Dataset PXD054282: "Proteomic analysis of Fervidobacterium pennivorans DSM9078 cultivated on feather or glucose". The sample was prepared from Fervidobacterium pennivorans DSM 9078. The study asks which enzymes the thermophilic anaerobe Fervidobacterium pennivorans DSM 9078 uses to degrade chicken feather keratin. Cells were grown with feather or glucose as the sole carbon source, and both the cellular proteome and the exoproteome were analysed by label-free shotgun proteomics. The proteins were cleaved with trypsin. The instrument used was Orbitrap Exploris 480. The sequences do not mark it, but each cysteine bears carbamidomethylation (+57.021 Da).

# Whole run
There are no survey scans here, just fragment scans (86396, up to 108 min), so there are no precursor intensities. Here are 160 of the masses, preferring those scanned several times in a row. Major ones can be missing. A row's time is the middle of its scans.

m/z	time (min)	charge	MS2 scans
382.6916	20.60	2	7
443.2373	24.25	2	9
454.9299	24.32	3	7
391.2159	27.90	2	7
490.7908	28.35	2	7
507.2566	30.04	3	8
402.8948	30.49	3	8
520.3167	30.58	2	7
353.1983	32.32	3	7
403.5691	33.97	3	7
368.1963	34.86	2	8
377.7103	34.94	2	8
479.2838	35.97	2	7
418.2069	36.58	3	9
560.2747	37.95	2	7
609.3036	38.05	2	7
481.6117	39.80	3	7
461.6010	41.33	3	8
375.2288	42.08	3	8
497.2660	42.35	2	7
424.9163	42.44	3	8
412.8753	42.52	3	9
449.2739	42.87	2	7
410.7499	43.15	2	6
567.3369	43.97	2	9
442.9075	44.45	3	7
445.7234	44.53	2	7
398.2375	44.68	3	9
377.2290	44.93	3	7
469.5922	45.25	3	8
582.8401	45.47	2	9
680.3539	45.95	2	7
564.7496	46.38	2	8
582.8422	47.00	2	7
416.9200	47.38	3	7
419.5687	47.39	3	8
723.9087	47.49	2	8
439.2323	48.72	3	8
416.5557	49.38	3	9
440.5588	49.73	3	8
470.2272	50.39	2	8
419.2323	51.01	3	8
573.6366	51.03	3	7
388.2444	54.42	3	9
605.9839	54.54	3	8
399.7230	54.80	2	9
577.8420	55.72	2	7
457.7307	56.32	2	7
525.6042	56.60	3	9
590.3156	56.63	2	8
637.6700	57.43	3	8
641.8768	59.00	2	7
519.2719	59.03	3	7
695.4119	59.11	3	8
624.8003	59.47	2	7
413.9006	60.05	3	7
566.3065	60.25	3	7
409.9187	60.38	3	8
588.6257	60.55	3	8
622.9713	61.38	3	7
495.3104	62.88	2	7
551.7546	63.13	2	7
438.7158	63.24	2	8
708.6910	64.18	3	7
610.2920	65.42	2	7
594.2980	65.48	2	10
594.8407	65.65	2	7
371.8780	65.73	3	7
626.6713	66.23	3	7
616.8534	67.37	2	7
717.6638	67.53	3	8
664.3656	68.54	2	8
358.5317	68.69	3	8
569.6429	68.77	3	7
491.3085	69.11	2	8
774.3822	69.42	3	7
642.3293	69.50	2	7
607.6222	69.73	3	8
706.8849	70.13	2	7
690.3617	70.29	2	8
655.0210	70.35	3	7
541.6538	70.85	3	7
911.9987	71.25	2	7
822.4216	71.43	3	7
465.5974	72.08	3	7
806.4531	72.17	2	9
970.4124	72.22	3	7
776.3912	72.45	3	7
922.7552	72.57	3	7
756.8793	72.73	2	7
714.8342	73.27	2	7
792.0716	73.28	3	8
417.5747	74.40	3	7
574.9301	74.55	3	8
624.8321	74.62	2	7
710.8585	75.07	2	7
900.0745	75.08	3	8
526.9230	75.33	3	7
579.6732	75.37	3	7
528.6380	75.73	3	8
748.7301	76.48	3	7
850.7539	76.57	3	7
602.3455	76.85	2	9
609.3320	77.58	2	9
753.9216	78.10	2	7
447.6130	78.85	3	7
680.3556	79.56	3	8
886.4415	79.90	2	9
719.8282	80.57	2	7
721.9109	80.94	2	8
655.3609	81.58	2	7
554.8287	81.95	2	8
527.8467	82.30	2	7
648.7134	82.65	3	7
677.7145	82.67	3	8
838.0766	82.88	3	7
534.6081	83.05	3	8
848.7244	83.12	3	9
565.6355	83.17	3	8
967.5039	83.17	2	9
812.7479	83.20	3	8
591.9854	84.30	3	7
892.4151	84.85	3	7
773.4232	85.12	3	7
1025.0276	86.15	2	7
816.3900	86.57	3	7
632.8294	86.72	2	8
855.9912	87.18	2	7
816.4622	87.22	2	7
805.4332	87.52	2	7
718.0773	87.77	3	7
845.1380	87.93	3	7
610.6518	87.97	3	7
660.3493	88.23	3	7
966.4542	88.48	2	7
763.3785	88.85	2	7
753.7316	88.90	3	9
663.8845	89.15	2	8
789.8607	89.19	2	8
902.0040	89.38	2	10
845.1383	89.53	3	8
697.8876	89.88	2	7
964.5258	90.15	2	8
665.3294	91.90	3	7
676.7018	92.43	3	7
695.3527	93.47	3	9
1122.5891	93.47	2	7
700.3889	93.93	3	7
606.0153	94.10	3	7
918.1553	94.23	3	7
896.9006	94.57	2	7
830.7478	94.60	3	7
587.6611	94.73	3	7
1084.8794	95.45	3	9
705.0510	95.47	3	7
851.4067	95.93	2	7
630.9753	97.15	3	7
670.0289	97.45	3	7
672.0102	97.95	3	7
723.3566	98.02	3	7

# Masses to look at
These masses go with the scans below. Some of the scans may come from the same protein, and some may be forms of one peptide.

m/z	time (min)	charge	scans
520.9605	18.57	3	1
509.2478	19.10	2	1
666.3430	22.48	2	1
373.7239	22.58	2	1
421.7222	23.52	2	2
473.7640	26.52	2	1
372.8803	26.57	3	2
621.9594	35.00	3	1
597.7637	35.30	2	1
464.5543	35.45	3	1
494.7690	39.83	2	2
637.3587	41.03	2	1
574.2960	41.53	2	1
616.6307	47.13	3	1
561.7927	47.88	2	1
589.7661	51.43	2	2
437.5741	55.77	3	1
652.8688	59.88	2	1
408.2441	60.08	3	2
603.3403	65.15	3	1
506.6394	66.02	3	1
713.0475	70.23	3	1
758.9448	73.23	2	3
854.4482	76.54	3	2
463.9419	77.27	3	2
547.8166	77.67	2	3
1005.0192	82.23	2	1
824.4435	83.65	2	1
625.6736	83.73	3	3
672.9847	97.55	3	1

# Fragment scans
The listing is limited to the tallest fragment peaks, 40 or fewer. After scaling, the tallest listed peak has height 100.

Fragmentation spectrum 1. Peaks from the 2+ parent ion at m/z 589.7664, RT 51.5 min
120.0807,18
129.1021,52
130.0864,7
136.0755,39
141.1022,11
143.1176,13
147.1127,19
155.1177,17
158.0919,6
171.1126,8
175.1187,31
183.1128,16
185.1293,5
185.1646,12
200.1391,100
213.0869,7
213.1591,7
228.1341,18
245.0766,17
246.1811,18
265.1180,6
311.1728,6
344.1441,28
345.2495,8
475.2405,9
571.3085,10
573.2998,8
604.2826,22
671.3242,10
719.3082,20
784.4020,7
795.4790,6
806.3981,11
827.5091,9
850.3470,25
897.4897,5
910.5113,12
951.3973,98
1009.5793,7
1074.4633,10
What it could be:
1. NITMDEWNR 99%
Source protein: PpiC domain-containing protein (Ferpe_0049, H9U9L8)
Fragment matches:
175.12 y1
475.24 y3
604.28 y4
719.31 y5
850.35 y6
951.40 y7
228.13 b2
158.09 y1-17
311.17 b3-18
200.14 a2
245.08 internal DE

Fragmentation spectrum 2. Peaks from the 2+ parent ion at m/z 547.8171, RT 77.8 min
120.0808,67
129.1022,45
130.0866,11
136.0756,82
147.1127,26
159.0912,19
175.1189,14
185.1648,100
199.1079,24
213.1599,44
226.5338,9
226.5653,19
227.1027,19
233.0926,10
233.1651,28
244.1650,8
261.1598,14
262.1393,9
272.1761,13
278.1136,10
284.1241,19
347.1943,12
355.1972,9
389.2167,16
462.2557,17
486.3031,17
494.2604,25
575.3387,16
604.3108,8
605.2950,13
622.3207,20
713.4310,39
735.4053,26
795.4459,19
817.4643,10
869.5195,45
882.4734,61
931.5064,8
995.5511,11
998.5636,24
What it could be:
1. VLFIQFAEK 99%
Source protein: PpiC domain-containing protein (Ferpe_0049, H9U9L8)
Fragment matches:
147.11 y1
347.19 y3
494.26 y4
622.32 y5
735.41 y6
882.47 y7
995.55 y8
213.16 b2
129.10 y1-18
130.09 y1-17
604.31 y5-18
605.30 y5-17
185.16 a2
233.17 internal LF-28
261.16 internal LF
389.22 internal FIQ
120.08 immonium F

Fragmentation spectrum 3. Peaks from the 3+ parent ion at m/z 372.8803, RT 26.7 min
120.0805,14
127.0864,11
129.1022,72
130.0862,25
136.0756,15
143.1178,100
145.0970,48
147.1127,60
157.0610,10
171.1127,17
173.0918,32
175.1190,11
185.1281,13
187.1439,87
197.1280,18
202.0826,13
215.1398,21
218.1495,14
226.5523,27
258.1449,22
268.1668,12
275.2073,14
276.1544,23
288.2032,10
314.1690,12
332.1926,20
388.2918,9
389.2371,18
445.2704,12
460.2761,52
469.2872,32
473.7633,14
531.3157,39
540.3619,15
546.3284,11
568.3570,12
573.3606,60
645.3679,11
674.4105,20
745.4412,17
What it could be:
1. GLSNDEILKK 99%
Source protein: PpiC domain-containing protein (Ferpe_0049, H9U9L8)
Fragment matches:
147.11 y1
275.21 y2
388.29 y3
745.44 y6
473.76 y8^2+
171.11 b2
258.14 b3
129.10 y1-18
130.09 y1-17
143.12 a2

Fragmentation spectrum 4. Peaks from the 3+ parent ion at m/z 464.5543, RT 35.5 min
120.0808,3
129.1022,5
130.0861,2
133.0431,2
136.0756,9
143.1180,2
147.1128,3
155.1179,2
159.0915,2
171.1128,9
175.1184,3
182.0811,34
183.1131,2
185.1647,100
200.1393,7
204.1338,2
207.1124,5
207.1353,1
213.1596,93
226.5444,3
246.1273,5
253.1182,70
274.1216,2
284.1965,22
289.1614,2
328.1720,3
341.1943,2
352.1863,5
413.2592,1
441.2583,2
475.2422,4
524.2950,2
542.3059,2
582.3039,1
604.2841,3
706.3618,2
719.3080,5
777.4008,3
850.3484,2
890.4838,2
Relative to scan 1, this peptide measures about 213.12 Da heavier. Recurring here: scan 1's y1, y3, y4, y5 and y6. Shifted by that mass: scan 1's b2 to 441.26 (b4 here).
What it could be:
1. GRNITMDEWNR 90%
Source protein: PpiC domain-containing protein (Ferpe_0049, H9U9L8)
Fragment matches:
175.12 y1
289.16 y2
475.24 y3
604.28 y4
719.31 y5
850.35 y6
328.17 b3
441.26 b4
542.31 b5
524.30 b5-18
413.26 a4
159.09 immonium W

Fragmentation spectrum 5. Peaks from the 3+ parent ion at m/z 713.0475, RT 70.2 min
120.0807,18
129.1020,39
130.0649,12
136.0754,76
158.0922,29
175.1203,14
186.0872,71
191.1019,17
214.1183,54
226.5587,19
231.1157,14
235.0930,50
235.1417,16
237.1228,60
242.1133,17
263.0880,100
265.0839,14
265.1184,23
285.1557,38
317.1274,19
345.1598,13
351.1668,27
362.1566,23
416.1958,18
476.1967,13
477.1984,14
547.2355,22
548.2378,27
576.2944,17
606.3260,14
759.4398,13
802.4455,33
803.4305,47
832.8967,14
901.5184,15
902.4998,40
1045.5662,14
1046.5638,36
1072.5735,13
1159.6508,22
What it could be:
1. KYNLSPVVNGYVNINDISK 90%
Source protein: PpiC domain-containing protein (Ferpe_0049, H9U9L8)
Fragment matches:
576.29 y5
803.43 y7
902.50 y8
606.33 b5
802.45 b7
901.52 b8
1072.57 b10
129.10 y1-18
136.08 immonium Y

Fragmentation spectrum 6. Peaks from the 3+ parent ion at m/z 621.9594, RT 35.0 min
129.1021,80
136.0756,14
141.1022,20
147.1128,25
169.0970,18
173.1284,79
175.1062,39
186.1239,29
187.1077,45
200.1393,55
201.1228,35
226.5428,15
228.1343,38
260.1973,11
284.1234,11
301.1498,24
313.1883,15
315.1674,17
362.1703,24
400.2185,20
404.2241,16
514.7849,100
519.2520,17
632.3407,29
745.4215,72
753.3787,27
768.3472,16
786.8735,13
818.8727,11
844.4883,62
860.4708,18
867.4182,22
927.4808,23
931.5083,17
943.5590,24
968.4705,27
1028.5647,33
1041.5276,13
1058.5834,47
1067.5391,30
What it could be:
1. NITM[+15.9949]DEWNREANVQK 60%
Source protein: PpiC domain-containing protein (Ferpe_0049, H9U9L8), if the peptide is right
Fragment matches:
147.11 y1
768.35 y12^2+
818.87 y13^2+
228.13 b2
129.10 y1-18
786.87 y13-64^2+
200.14 a2

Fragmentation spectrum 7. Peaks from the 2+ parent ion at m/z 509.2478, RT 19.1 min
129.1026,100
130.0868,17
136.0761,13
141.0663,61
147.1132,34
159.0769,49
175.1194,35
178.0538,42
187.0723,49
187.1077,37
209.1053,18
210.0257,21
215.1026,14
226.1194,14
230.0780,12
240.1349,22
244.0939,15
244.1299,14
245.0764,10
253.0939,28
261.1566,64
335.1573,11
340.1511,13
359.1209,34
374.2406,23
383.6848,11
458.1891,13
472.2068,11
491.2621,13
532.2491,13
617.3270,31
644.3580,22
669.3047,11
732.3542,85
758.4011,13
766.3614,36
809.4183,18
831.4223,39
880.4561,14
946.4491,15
What it could be:
1. ADVDNEINK 99%
Source protein: PpiC domain-containing protein (Ferpe_0049, H9U9L8)
Fragment matches:
147.11 y1
261.16 y2
374.24 y3
617.33 y5
732.35 y6
831.42 y7
946.45 y8
187.07 b2
129.10 y1-18
130.09 y1-17
244.13 y2-17
159.08 a2
359.12 internal DNE
458.19 internal VDNE
472.21 internal DNEI

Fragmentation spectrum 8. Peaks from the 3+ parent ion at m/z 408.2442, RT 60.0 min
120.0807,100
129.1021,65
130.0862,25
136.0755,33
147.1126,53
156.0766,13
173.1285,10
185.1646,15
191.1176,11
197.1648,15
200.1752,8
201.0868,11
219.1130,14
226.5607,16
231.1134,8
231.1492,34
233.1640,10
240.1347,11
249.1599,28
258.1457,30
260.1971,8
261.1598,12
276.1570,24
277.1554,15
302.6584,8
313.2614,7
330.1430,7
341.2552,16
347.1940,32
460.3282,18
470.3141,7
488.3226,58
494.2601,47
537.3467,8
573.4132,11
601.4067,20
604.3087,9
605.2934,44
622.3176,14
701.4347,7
Relative to scan 2, the neutral mass is about 128.09 Da heavier. Shared peaks include scan 2's y1, y3, y4 and y5. Shifted by that mass: that scan's b2 to 341.26 (b3 here).
What it could be:
1. KVLFIQFAEK 99%
Source protein: PpiC domain-containing protein (Ferpe_0049, H9U9L8)
Fragment matches:
147.11 y1
276.16 y2
347.19 y3
494.26 y4
622.32 y5
341.26 b3
488.32 b4
601.41 b5
129.10 y1-18
130.09 y1-17
258.15 y2-18
604.31 y5-18
605.29 y5-17
302.66 y5-18^2+
470.31 b4-18
200.18 a2
313.26 a3
460.33 a4
573.41 a5
191.12 internal FA-28
201.09 internal AE
219.11 internal FA
233.16 internal LF-28
261.16 internal LF
120.08 immonium F

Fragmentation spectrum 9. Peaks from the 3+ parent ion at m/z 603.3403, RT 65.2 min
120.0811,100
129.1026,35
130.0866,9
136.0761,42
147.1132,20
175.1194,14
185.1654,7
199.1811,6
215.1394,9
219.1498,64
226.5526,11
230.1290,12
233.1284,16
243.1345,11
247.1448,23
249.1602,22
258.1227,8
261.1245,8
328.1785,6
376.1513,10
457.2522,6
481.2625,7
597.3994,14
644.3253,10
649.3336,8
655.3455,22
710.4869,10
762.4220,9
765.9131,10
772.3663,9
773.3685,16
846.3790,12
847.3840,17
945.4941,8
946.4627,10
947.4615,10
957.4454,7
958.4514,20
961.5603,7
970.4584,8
What it could be:
1. KLLLEIQNSNPTFYK 70%
Source protein: PpiC domain-containing protein (Ferpe_0049, H9U9L8), if the peptide is right
Fragment matches:
147.11 y1
457.25 y3
655.35 y5
328.18 y5^2+
970.46 y8
597.40 b5
710.49 b6
129.10 y1-18
130.09 y1-17
120.08 immonium F
136.08 immonium Y

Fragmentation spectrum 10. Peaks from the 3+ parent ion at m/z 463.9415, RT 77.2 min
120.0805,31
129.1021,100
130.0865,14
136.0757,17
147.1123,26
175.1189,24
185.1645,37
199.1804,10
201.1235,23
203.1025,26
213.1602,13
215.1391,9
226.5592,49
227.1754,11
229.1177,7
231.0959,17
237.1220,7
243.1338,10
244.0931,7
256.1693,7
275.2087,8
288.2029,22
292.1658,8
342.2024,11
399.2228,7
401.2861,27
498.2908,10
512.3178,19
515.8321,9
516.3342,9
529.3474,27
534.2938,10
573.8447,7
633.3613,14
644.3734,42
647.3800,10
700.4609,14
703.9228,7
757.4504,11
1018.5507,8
What it could be:
1. YKLEVLDQLIR 99%
Source protein: PpiC domain-containing protein (Ferpe_0049, H9U9L8)
Fragment matches:
175.12 y1
288.20 y2
401.29 y3
529.35 y4
644.37 y5
757.45 y6
292.17 b2
534.29 b4
633.36 b5
512.32 y4-17
342.20 internal LEV
136.08 immonium Y

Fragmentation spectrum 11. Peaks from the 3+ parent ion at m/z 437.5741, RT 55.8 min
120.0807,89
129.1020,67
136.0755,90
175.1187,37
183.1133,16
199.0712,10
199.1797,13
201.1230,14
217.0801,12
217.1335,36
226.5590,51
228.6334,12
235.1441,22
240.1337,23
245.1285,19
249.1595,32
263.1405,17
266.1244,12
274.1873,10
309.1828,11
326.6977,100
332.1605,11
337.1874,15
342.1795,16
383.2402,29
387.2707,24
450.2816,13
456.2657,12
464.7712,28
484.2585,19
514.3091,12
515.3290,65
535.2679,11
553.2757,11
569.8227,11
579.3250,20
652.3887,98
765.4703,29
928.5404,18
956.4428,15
What it could be:
1. KLLDDFEKFR 99%
Source protein: PpiC domain-containing protein (Ferpe_0049, H9U9L8)
Fragment matches:
175.12 y1
450.28 y3
579.33 y4
956.44 y7
535.27 y8^2+
217.13 y3-17^2+
120.08 immonium F

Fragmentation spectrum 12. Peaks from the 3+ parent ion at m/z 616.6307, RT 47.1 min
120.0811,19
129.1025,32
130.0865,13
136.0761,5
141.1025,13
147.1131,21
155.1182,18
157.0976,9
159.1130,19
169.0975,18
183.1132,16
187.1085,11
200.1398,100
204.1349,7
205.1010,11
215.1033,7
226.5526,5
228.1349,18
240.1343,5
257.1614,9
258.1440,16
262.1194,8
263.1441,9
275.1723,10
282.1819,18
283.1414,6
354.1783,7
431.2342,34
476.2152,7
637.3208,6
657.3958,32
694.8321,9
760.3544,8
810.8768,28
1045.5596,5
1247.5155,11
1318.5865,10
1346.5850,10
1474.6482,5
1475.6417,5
What it could be:
1. NITMDEWNREANVQK 99%
Source protein: PpiC domain-containing protein (Ferpe_0049, H9U9L8)
Fragment matches:
147.11 y1
275.17 y2
637.32 y10^2+
694.83 y11^2+
760.35 y12^2+
810.88 y13^2+
228.13 b2
1474.65 b12
129.10 y1-18
130.09 y1-17
257.16 y2-18
258.14 y2-17
200.14 a2
1475.64 b12 isotope

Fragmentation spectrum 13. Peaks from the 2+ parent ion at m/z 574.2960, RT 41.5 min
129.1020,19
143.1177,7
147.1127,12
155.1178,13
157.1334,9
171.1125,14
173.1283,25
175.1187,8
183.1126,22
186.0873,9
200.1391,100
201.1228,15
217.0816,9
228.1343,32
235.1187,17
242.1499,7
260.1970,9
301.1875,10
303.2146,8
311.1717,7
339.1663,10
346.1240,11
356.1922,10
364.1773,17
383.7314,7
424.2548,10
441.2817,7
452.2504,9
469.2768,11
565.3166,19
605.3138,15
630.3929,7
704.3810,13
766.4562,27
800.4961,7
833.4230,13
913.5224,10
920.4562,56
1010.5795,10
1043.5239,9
What it could be:
1. NLSEVSEEIK 99%
Source protein: PpiC domain-containing protein (Ferpe_0049, H9U9L8)
Fragment matches:
147.11 y1
260.20 y2
605.31 y5
704.38 y6
833.42 y7
920.46 y8
228.13 b2
129.10 y1-18
200.14 a2
346.12 internal SEE

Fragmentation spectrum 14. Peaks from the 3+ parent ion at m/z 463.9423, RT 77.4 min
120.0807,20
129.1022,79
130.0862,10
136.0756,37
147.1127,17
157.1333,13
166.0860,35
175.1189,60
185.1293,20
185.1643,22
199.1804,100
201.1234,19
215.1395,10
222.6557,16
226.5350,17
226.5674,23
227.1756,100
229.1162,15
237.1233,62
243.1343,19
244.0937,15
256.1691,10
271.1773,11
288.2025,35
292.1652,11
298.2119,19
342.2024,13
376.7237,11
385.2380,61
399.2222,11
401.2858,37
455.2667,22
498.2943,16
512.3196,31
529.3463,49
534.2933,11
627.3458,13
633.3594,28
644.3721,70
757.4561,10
The same precursor as scan 10 and at about the same time. Recurring here: that scan's b4, b5, y1, y2, y3, y4, y5 and y6.
What it could be:
1. YKLEVLDQLIR 99%
Source protein: PpiC domain-containing protein (Ferpe_0049, H9U9L8)
Fragment matches:
175.12 y1
288.20 y2
401.29 y3
529.35 y4
644.37 y5
757.46 y6
292.17 b2
534.29 b4
633.36 b5
271.18 y2-17
512.32 y4-17
627.35 y5-17
342.20 internal LEV
136.08 immonium Y

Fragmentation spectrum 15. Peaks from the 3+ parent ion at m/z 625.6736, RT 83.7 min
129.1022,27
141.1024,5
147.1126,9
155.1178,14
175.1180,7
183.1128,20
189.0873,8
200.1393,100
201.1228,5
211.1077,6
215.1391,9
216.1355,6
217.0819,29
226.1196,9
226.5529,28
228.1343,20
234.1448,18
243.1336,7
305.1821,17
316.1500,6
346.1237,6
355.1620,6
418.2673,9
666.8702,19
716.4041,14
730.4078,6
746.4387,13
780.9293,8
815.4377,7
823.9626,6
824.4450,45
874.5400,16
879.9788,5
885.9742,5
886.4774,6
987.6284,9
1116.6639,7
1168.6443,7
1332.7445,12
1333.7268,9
Against scan 13, the neutral mass is about 727.42 Da heavier. Recurring here: scan 13's b2 and y1. Shifted by that mass: that scan's y2 to 987.63 (y9 here), y5 to 1332.74 (y12 here).
What it could be:
1. NLSEVSEEIKNTLLASK 99%
Source protein: PpiC domain-containing protein (Ferpe_0049, H9U9L8)
Fragment matches:
147.11 y1
234.14 y2
305.18 y3
418.27 y4
746.44 y7
874.54 y8
987.63 y9
1116.66 y10
1332.74 y12
666.87 y12^2+
716.40 y13^2+
780.93 y14^2+
824.45 y15^2+
228.13 b2
129.10 y1-18
216.14 y2-18
201.12 y4-17^2+
815.44 y15-18^2+
211.11 b2-17
200.14 a2
189.09 internal SE-28
215.14 internal TL
217.08 internal SE
243.13 internal EI
316.15 internal SEV
346.12 internal SEE

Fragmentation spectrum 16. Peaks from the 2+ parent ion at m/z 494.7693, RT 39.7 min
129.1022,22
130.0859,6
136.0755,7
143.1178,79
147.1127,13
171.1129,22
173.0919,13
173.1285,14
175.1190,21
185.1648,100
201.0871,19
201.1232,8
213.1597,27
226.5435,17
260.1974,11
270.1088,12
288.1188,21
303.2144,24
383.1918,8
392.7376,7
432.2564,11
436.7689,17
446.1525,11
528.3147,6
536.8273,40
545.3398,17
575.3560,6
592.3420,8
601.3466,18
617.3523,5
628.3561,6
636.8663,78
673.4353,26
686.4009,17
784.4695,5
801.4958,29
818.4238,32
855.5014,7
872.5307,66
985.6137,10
Compared with scan 3, the neutral mass is about 128.10 Da lighter. Recurring here: scan 3's b2 and y1. Moved by the same mass: that scan's y3 to 260.20 (y2 here), y6 to 617.35 (y5 here).
What it could be:
1. GLSNDEILK 99%
Source protein: PpiC domain-containing protein (Ferpe_0049, H9U9L8)
Fragment matches:
147.11 y1
260.20 y2
617.35 y5
818.42 y7
171.11 b2
129.10 y1-18
130.09 y1-17
143.12 a2

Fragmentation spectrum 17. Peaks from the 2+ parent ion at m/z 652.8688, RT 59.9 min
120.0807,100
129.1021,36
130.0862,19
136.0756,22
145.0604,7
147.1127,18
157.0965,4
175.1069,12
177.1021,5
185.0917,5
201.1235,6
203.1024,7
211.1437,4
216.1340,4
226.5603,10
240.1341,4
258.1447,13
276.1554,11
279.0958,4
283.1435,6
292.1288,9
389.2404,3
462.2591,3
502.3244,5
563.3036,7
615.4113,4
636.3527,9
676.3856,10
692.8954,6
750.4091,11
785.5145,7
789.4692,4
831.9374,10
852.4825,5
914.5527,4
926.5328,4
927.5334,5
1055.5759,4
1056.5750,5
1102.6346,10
What it could be:
1. TTSTEGIILIEK 99%
Source protein: PpiC domain-containing protein (Ferpe_0049, H9U9L8)
Fragment matches:
147.11 y1
276.16 y2
389.24 y3
502.32 y4
615.41 y5
785.51 y7
914.55 y8
1102.63 y10
203.10 b2
129.10 y1-18
130.09 y1-17
258.14 y2-18
185.09 b2-18
175.11 a2

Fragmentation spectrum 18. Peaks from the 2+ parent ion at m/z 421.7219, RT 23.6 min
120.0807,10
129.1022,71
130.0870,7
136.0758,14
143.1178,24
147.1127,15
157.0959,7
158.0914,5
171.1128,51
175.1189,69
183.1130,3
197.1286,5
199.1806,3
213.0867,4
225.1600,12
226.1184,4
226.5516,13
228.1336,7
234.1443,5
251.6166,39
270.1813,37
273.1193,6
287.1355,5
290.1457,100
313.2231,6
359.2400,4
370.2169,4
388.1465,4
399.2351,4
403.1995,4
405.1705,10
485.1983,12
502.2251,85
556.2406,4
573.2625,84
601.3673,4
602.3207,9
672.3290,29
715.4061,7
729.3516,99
What it could be:
1. LGVAPDDR 99%
Source protein: PpiC domain-containing protein (Ferpe_0049, H9U9L8)
Fragment matches:
175.12 y1
290.15 y2
405.17 y3
502.23 y4
251.62 y4^2+
573.26 y5
287.14 y5^2+
672.33 y6
729.35 y7
171.11 b2
270.18 b3
158.09 y1-17
273.12 y2-17
388.15 y3-17
485.20 y4-17
556.24 y5-17
143.12 a2
129.10 internal GV-28
157.10 internal GV
213.09 internal PD
228.13 internal GVA

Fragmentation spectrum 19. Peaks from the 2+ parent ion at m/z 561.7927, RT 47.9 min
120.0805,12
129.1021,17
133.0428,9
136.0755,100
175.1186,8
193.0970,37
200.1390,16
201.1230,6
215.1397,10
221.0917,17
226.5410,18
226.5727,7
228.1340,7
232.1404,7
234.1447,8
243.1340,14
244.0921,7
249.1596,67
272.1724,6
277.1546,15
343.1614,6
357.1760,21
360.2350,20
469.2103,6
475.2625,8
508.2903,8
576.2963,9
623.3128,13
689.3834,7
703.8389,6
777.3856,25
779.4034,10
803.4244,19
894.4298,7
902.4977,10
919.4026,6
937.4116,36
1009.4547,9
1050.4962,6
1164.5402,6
Relative to scan 5, this peptide measures about 1014.55 Da lighter. Shared peaks include that scan's y5, y7 and y8.
What it could be:
1. GYVNINDISK 90%
Source protein: PpiC domain-containing protein (Ferpe_0049, H9U9L8)
Fragment matches:
234.14 y2
576.30 y5
689.38 y6
803.42 y7
902.50 y8
221.09 b2
129.10 y1-18
193.10 a2
343.16 internal IND
136.08 immonium Y

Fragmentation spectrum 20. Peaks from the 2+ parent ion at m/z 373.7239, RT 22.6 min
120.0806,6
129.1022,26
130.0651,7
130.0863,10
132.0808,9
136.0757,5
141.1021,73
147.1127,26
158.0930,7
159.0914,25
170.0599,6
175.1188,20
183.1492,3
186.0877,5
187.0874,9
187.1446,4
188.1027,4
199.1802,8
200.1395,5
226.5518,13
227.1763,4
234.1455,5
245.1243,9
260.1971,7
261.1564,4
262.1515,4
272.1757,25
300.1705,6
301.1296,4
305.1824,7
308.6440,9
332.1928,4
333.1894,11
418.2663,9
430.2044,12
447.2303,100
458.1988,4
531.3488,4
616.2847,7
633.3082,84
Relative to scan 15, this peptide measures about 1128.57 Da lighter. The peaks in common include scan 15's y1, y2, y3 and y4.
What it could be:
1. NTLLASK 65%
2. NTLIASK 20%
Leucine and isoleucine cannot be told apart here.
Source protein: PpiC domain-containing protein (Ferpe_0049, H9U9L8)
Fragment matches (top candidate):
147.11 y1
234.15 y2
305.18 y3
418.27 y4
531.35 y5
129.10 y1-18
130.09 y1-17
188.10 a2

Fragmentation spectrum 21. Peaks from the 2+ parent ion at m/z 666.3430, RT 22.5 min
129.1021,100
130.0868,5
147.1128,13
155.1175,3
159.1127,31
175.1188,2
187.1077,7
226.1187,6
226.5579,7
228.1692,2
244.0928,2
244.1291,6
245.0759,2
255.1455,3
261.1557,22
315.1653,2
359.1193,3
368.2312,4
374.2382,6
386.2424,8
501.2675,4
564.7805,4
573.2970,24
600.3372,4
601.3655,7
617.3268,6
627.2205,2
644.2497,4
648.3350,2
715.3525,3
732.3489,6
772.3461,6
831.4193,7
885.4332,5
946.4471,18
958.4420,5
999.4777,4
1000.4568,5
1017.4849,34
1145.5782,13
Compared with scan 7, this peptide measures about 314.19 Da heavier. Recurring here: that scan's y1, y2, y3, y5, y6, y7 and y8. Shifted by that mass: scan 7's b2 to 501.27 (b5 here).
What it could be:
1. SVKADVDNEINK 99%
Source protein: PpiC domain-containing protein (Ferpe_0049, H9U9L8)
Fragment matches:
147.11 y1
261.16 y2
374.24 y3
617.33 y5
732.35 y6
831.42 y7
946.45 y8
1017.48 y9
1145.58 y10
573.30 y10^2+
187.11 b2
386.24 b4
501.27 b5
600.34 b6
715.35 b7
958.44 b9
129.10 y1-18
130.09 y1-17
244.13 y2-17
999.48 y9-18
1000.46 y9-17
564.78 y10-17^2+
368.23 b4-18
159.11 a2
228.17 internal VK
244.09 internal NE
315.17 internal KAD
359.12 internal DNE

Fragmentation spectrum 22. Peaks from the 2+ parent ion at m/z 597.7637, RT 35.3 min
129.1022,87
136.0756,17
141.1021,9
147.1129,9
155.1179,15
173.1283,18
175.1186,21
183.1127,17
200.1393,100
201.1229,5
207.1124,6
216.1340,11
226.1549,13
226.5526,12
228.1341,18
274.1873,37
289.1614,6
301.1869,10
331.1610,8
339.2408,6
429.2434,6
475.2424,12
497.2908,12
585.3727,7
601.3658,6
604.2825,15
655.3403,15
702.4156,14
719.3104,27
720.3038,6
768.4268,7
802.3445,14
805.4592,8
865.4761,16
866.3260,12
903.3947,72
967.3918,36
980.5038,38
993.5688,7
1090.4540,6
Compared with scan 1, the neutral mass is about 15.99 Da heavier. Recurring here: scan 1's b2, y1, y3, y4 and y5. Shifted by that mass: that scan's y7 to 967.39.
What it could be:
1. NITM[+15.9949]DEWNR 99%
Source protein: PpiC domain-containing protein (Ferpe_0049, H9U9L8)
Fragment matches:
175.12 y1
289.16 y2
475.24 y3
604.28 y4
719.31 y5
967.39 y7
228.13 b2
802.34 y6-64
903.39 y7-64
200.14 a2
301.19 a3

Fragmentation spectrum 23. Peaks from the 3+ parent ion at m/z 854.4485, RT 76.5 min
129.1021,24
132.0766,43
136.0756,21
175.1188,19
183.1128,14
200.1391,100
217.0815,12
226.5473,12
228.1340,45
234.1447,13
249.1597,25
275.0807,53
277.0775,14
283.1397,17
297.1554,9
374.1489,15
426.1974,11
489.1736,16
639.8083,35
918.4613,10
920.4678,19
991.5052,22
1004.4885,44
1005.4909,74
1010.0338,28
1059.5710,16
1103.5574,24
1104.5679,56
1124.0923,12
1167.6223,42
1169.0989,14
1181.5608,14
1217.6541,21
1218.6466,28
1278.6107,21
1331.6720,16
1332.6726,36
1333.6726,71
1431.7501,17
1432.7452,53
Compared with scan 15, the neutral mass is about 686.32 Da heavier. Recurring here: that scan's b2 and y2. Shifted by that mass, divided by the ion's charge: scan 15's y3 to 991.51 (y9 here), y4 to 1104.57 (y10 here), y7 to 1432.75 (y13 here), y12^2+ to 1010.03 (y18^2+ here), y13^2+ to 1059.57 (y19^2+ here).
What it could be:
1. NLSEVSEEIKNTLLASKQDEVSK 90%
Source protein: PpiC domain-containing protein (Ferpe_0049, H9U9L8)
Fragment matches:
234.14 y2
920.47 y8
991.51 y9
1104.57 y10
1217.65 y11
1432.75 y13
1010.03 y18^2+
1059.57 y19^2+
1124.09 y20^2+
1167.62 y21^2+
228.13 b2
129.10 y1-18
297.16 b3-18
426.20 b4-18
200.14 a2

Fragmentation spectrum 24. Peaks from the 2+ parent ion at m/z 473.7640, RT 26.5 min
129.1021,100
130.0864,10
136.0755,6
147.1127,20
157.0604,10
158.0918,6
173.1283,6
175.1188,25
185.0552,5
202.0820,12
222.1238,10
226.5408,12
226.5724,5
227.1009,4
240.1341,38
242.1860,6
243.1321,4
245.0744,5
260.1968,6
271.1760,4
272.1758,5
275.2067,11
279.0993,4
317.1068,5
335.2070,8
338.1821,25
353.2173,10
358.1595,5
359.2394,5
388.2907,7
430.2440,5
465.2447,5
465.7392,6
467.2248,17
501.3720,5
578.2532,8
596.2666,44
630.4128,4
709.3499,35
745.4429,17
Compared with scan 3, this peptide measures about 170.11 Da lighter. Shared peaks include scan 3's y1, y2, y3 and y6.
What it could be:
1. SNDEILKK 99%
Source protein: PpiC domain-containing protein (Ferpe_0049, H9U9L8)
Fragment matches:
147.11 y1
275.21 y2
388.29 y3
501.37 y4
630.41 y5
745.44 y6
430.24 y7^2+
202.08 b2
317.11 b3
129.10 y1-18
130.09 y1-17
185.06 b2-17
465.24 prec-17^2+

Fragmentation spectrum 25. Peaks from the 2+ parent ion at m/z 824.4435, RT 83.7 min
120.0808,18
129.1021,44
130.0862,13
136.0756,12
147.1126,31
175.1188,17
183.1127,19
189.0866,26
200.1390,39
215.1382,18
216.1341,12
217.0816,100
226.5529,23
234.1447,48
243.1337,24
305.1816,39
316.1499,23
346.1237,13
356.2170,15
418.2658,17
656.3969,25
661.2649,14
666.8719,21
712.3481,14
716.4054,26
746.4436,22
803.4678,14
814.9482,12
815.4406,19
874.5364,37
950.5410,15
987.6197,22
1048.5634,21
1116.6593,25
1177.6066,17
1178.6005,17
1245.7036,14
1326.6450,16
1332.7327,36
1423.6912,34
Compared with scan 15, this peptide measures about 227.13 Da lighter. Shared peaks include scan 15's y4, y7, y8, y9, y10, y12, y12^2+ and y13^2+.
What it could be:
1. SEVSEEIKNTLLASK 80%
2. SEVSEEIKNTLIASK 15%
Leucine and isoleucine cannot be told apart here.
Source protein: PpiC domain-containing protein (Ferpe_0049, H9U9L8)
Fragment matches (top candidate):
147.11 y1
234.14 y2
305.18 y3
418.27 y4
746.44 y7
874.54 y8
987.62 y9
1116.66 y10
1245.70 y11
1332.73 y12
666.87 y12^2+
716.41 y13^2+
217.08 b2
316.15 b3
661.26 b6
129.10 y1-18
130.09 y1-17
216.13 y2-18
189.09 a2
815.44 prec-18^2+
215.14 internal TL
243.13 internal EI
346.12 internal SEE

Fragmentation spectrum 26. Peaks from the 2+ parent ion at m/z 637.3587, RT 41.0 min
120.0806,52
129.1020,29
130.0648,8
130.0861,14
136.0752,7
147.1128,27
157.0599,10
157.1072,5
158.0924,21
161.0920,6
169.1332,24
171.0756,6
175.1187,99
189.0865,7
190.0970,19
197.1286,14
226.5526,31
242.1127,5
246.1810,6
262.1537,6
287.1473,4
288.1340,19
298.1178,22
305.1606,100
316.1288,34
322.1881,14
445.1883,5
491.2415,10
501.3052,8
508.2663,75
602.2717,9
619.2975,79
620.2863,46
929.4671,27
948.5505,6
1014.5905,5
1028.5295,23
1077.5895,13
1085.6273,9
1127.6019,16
What it could be:
1. STADALRVDVVK 90%
Source protein: PpiC domain-containing protein (Ferpe_0049, H9U9L8)
Fragment matches:
147.11 y1
246.18 y2
1014.59 y9
1085.63 y10
189.09 b2
929.47 b9
1028.53 b10
1127.60 b11
129.10 y1-18
130.09 y1-17
171.08 b2-18
242.11 b3-18
161.09 a2

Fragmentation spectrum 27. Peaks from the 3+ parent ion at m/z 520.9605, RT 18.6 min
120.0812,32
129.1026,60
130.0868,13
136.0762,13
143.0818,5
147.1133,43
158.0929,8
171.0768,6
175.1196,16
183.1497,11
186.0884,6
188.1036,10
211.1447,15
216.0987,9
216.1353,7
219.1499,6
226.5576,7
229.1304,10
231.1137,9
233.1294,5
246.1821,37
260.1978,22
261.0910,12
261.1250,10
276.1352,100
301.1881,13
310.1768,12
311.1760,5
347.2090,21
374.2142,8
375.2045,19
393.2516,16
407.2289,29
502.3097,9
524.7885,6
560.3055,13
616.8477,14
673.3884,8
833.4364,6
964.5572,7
What it could be:
1. NTLLASKQDEVSKK 90%
Source protein: PpiC domain-containing protein (Ferpe_0049, H9U9L8)
Fragment matches:
147.11 y1
833.44 y7
524.79 y9^2+
560.31 y10^2+
616.85 y11^2+
673.39 y12^2+
216.10 b2
129.10 y1-18
130.09 y1-17
311.18 b3-18
188.10 a2
301.19 a3

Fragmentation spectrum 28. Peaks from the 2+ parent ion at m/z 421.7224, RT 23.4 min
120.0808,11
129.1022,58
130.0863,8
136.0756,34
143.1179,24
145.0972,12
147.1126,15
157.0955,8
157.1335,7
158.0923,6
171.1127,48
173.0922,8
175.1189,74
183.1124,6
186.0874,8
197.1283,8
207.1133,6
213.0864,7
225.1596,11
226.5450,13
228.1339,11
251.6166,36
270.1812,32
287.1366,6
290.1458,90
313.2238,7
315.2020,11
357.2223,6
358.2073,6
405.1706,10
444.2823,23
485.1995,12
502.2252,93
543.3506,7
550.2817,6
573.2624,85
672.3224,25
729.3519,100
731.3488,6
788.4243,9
The same precursor as scan 18 and at about the same time. The peaks in common include that scan's y1, y2, y3, y4, y4^2+, y5, y5^2+ and y7.
What it could be:
1. LGVAPDDR 99%
Source protein: PpiC domain-containing protein (Ferpe_0049, H9U9L8)
Fragment matches:
175.12 y1
290.15 y2
405.17 y3
502.23 y4
251.62 y4^2+
573.26 y5
287.14 y5^2+
729.35 y7
171.11 b2
270.18 b3
158.09 y1-17
485.20 y4-17
143.12 a2
129.10 internal GV-28
157.10 internal GV
213.09 internal PD
228.13 internal GVA

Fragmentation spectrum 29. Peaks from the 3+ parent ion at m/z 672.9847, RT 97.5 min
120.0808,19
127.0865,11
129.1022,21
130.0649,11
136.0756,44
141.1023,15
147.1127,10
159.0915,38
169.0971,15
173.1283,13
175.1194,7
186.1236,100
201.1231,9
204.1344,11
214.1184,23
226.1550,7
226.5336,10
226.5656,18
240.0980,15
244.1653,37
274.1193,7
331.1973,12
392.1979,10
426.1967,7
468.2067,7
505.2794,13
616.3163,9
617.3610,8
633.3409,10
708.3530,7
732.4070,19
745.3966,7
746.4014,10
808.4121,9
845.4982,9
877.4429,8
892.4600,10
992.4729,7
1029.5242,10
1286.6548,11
What it could be:
1. MTEQQFDEYLVQLGMGK 90%
Source protein: PpiC domain-containing protein (Ferpe_0049, H9U9L8)
Fragment matches:
147.11 y1
204.13 y2
392.20 y4
505.28 y5
633.34 y6
732.41 y7
845.50 y8
129.10 y1-18
186.12 y2-18
616.32 y6-17
120.08 immonium F
136.08 immonium Y

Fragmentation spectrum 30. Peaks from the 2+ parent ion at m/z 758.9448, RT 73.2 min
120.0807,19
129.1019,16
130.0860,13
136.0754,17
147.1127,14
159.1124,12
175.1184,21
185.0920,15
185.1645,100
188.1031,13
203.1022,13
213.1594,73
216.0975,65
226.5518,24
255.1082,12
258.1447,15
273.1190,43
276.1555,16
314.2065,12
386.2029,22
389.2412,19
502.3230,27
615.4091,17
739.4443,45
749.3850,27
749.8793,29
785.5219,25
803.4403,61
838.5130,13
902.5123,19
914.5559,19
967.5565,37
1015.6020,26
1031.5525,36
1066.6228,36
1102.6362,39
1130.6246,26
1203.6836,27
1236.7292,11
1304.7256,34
Relative to scan 17, the neutral mass is about 212.15 Da heavier. The peaks in common include scan 17's y1, y2, y3, y4, y5, y7, y8 and y10.
What it could be:
1. VLTTSTEGIILIEK 99%
Source protein: PpiC domain-containing protein (Ferpe_0049, H9U9L8)
Fragment matches:
147.11 y1
276.16 y2
389.24 y3
502.32 y4
615.41 y5
785.52 y7
914.56 y8
1015.60 y9
1102.64 y10
1203.68 y11
1304.73 y12
213.16 b2
314.21 b3
129.10 y1-18
130.09 y1-17
258.14 y2-18
185.16 a2
185.09 internal TT-18
203.10 internal TT
Looks chimeric with: NTGLVEVPM[+15.9949]GITLR (2+, m/z 758.41): y1 175.12, b2 216.10, b3 273.12, b4 386.20, y7 803.44, y8 902.51, y9 1031.55, y10 1130.62

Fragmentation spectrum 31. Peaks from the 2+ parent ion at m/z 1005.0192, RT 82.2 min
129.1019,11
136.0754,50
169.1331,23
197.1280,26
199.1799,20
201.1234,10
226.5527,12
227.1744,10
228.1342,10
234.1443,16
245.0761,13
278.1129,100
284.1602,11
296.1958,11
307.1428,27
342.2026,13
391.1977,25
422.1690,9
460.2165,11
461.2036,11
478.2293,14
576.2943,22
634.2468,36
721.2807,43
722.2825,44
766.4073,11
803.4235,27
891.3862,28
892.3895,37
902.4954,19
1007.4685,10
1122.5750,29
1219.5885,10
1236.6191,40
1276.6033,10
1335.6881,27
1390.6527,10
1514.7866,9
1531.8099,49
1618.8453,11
Relative to scan 5, this peptide measures about 128.10 Da lighter. Recurring here: that scan's y5, y7 and y8. Moved by the same mass: that scan's b5 to 478.23 (b4 here).
What it could be:
1. YNLSPVVNGYVNINDISK 99%
Source protein: PpiC domain-containing protein (Ferpe_0049, H9U9L8)
Fragment matches:
234.14 y2
576.29 y5
803.42 y7
902.50 y8
1122.58 y10
1236.62 y11
1335.69 y12
1531.81 y14
766.41 y14^2+
1618.85 y15
278.11 b2
391.20 b3
478.23 b4
129.10 y1-18
1219.59 y11-17
1514.79 y14-17
460.22 b4-18
461.20 b4-17
169.13 internal PV-28
197.13 internal PV
201.12 internal LS
228.13 internal NL
284.16 internal SPV
296.20 internal PVV
136.08 immonium Y
Looks chimeric with: LLDEFNGNVIGISPDDCK (2+, m/z 1003.48): b2 227.17, y2 307.14, b3 342.20, y3 422.17, y5 634.25, y6 721.28, y8 891.39

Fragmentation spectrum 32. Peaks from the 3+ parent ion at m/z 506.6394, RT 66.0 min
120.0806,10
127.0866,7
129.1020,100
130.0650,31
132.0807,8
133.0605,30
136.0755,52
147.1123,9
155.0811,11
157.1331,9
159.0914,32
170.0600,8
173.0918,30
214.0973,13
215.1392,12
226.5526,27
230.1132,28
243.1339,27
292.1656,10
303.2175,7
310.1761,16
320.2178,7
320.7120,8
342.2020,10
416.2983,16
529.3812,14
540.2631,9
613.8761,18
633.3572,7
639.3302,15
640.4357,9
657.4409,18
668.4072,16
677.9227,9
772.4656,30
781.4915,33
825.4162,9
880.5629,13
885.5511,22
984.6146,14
Compared with scan 14, this peptide measures about 128.09 Da heavier. Recurring here: that scan's b2 and b5. Shifted by that mass: that scan's y1 to 303.22 (y2 here), y2 to 416.30 (y3 here), y3 to 529.38 (y4 here), y4 to 657.44 (y5 here), y5 to 772.47 (y6 here).
What it could be:
1. YKLEVLDQLIRK 99%
Source protein: PpiC domain-containing protein (Ferpe_0049, H9U9L8)
Fragment matches:
147.11 y1
303.22 y2
416.30 y3
529.38 y4
657.44 y5
772.47 y6
885.55 y7
984.61 y8
613.88 y10^2+
677.92 y11^2+
292.17 b2
633.36 b5
129.10 y1-18
320.71 y5-17^2+
342.20 internal LEV
136.08 immonium Y

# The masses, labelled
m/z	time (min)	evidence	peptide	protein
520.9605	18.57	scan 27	NTLLASKQDEVSKK	PpiC domain-containing protein (H9U9L8)
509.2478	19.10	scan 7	ADVDNEINK	PpiC domain-containing protein (H9U9L8)
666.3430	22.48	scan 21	SVKADVDNEINK	PpiC domain-containing protein (H9U9L8)
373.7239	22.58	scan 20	NTLLASK (I or L uncertain)	PpiC domain-containing protein (H9U9L8)
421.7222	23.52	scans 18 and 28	LGVAPDDR	PpiC domain-containing protein (H9U9L8)
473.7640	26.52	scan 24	SNDEILKK	PpiC domain-containing protein (H9U9L8)
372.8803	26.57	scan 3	GLSNDEILKK	PpiC domain-containing protein (H9U9L8)
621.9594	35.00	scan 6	NITM[+15.9949]DEWNREANVQK (uncertain)	PpiC domain-containing protein (H9U9L8), if the peptide is right
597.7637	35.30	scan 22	NITM[+15.9949]DEWNR	PpiC domain-containing protein (H9U9L8)
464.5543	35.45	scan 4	GRNITMDEWNR	PpiC domain-containing protein (H9U9L8)
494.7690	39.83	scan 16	GLSNDEILK	PpiC domain-containing protein (H9U9L8)
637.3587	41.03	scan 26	STADALRVDVVK	PpiC domain-containing protein (H9U9L8)
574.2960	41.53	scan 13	NLSEVSEEIK	PpiC domain-containing protein (H9U9L8)
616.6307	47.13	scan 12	NITMDEWNREANVQK	PpiC domain-containing protein (H9U9L8)
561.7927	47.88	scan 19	GYVNINDISK	PpiC domain-containing protein (H9U9L8)
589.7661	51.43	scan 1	NITMDEWNR	PpiC domain-containing protein (H9U9L8)
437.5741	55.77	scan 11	KLLDDFEKFR	PpiC domain-containing protein (H9U9L8)
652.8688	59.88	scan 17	TTSTEGIILIEK	PpiC domain-containing protein (H9U9L8)
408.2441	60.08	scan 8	KVLFIQFAEK	PpiC domain-containing protein (H9U9L8)
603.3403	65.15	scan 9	KLLLEIQNSNPTFYK (uncertain)	PpiC domain-containing protein (H9U9L8), if the peptide is right
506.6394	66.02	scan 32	YKLEVLDQLIRK	PpiC domain-containing protein (H9U9L8)
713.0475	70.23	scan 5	KYNLSPVVNGYVNINDISK	PpiC domain-containing protein (H9U9L8)
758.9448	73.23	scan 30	VLTTSTEGIILIEK	PpiC domain-containing protein (H9U9L8)
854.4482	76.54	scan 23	NLSEVSEEIKNTLLASKQDEVSK	PpiC domain-containing protein (H9U9L8)
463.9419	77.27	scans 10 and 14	YKLEVLDQLIR	PpiC domain-containing protein (H9U9L8)
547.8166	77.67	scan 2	VLFIQFAEK	PpiC domain-containing protein (H9U9L8)
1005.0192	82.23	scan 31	YNLSPVVNGYVNINDISK	PpiC domain-containing protein (H9U9L8)
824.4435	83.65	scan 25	SEVSEEIKNTLLASK (I or L uncertain)	PpiC domain-containing protein (H9U9L8)
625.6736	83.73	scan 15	NLSEVSEEIKNTLLASK	PpiC domain-containing protein (H9U9L8)
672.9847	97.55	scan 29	MTEQQFDEYLVQLGMGK	PpiC domain-containing protein (H9U9L8)

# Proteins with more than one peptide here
- Scans 1, 2, 3, 4, 5, 7, 8, 10, 11, 12, 13, 14, 15, 16, 17, 18, 19, 20, 21, 22, 23, 24, 25, 26, 27, 28, 29, 30, 31 and 32: 27 peptides of PpiC domain-containing protein (Ferpe_0049, H9U9L8). These scans cover residues 28-44, 59-113, 120-136, 200-239 and 281-313 of its 328 residues. Scans 6 and 9 may belong here too.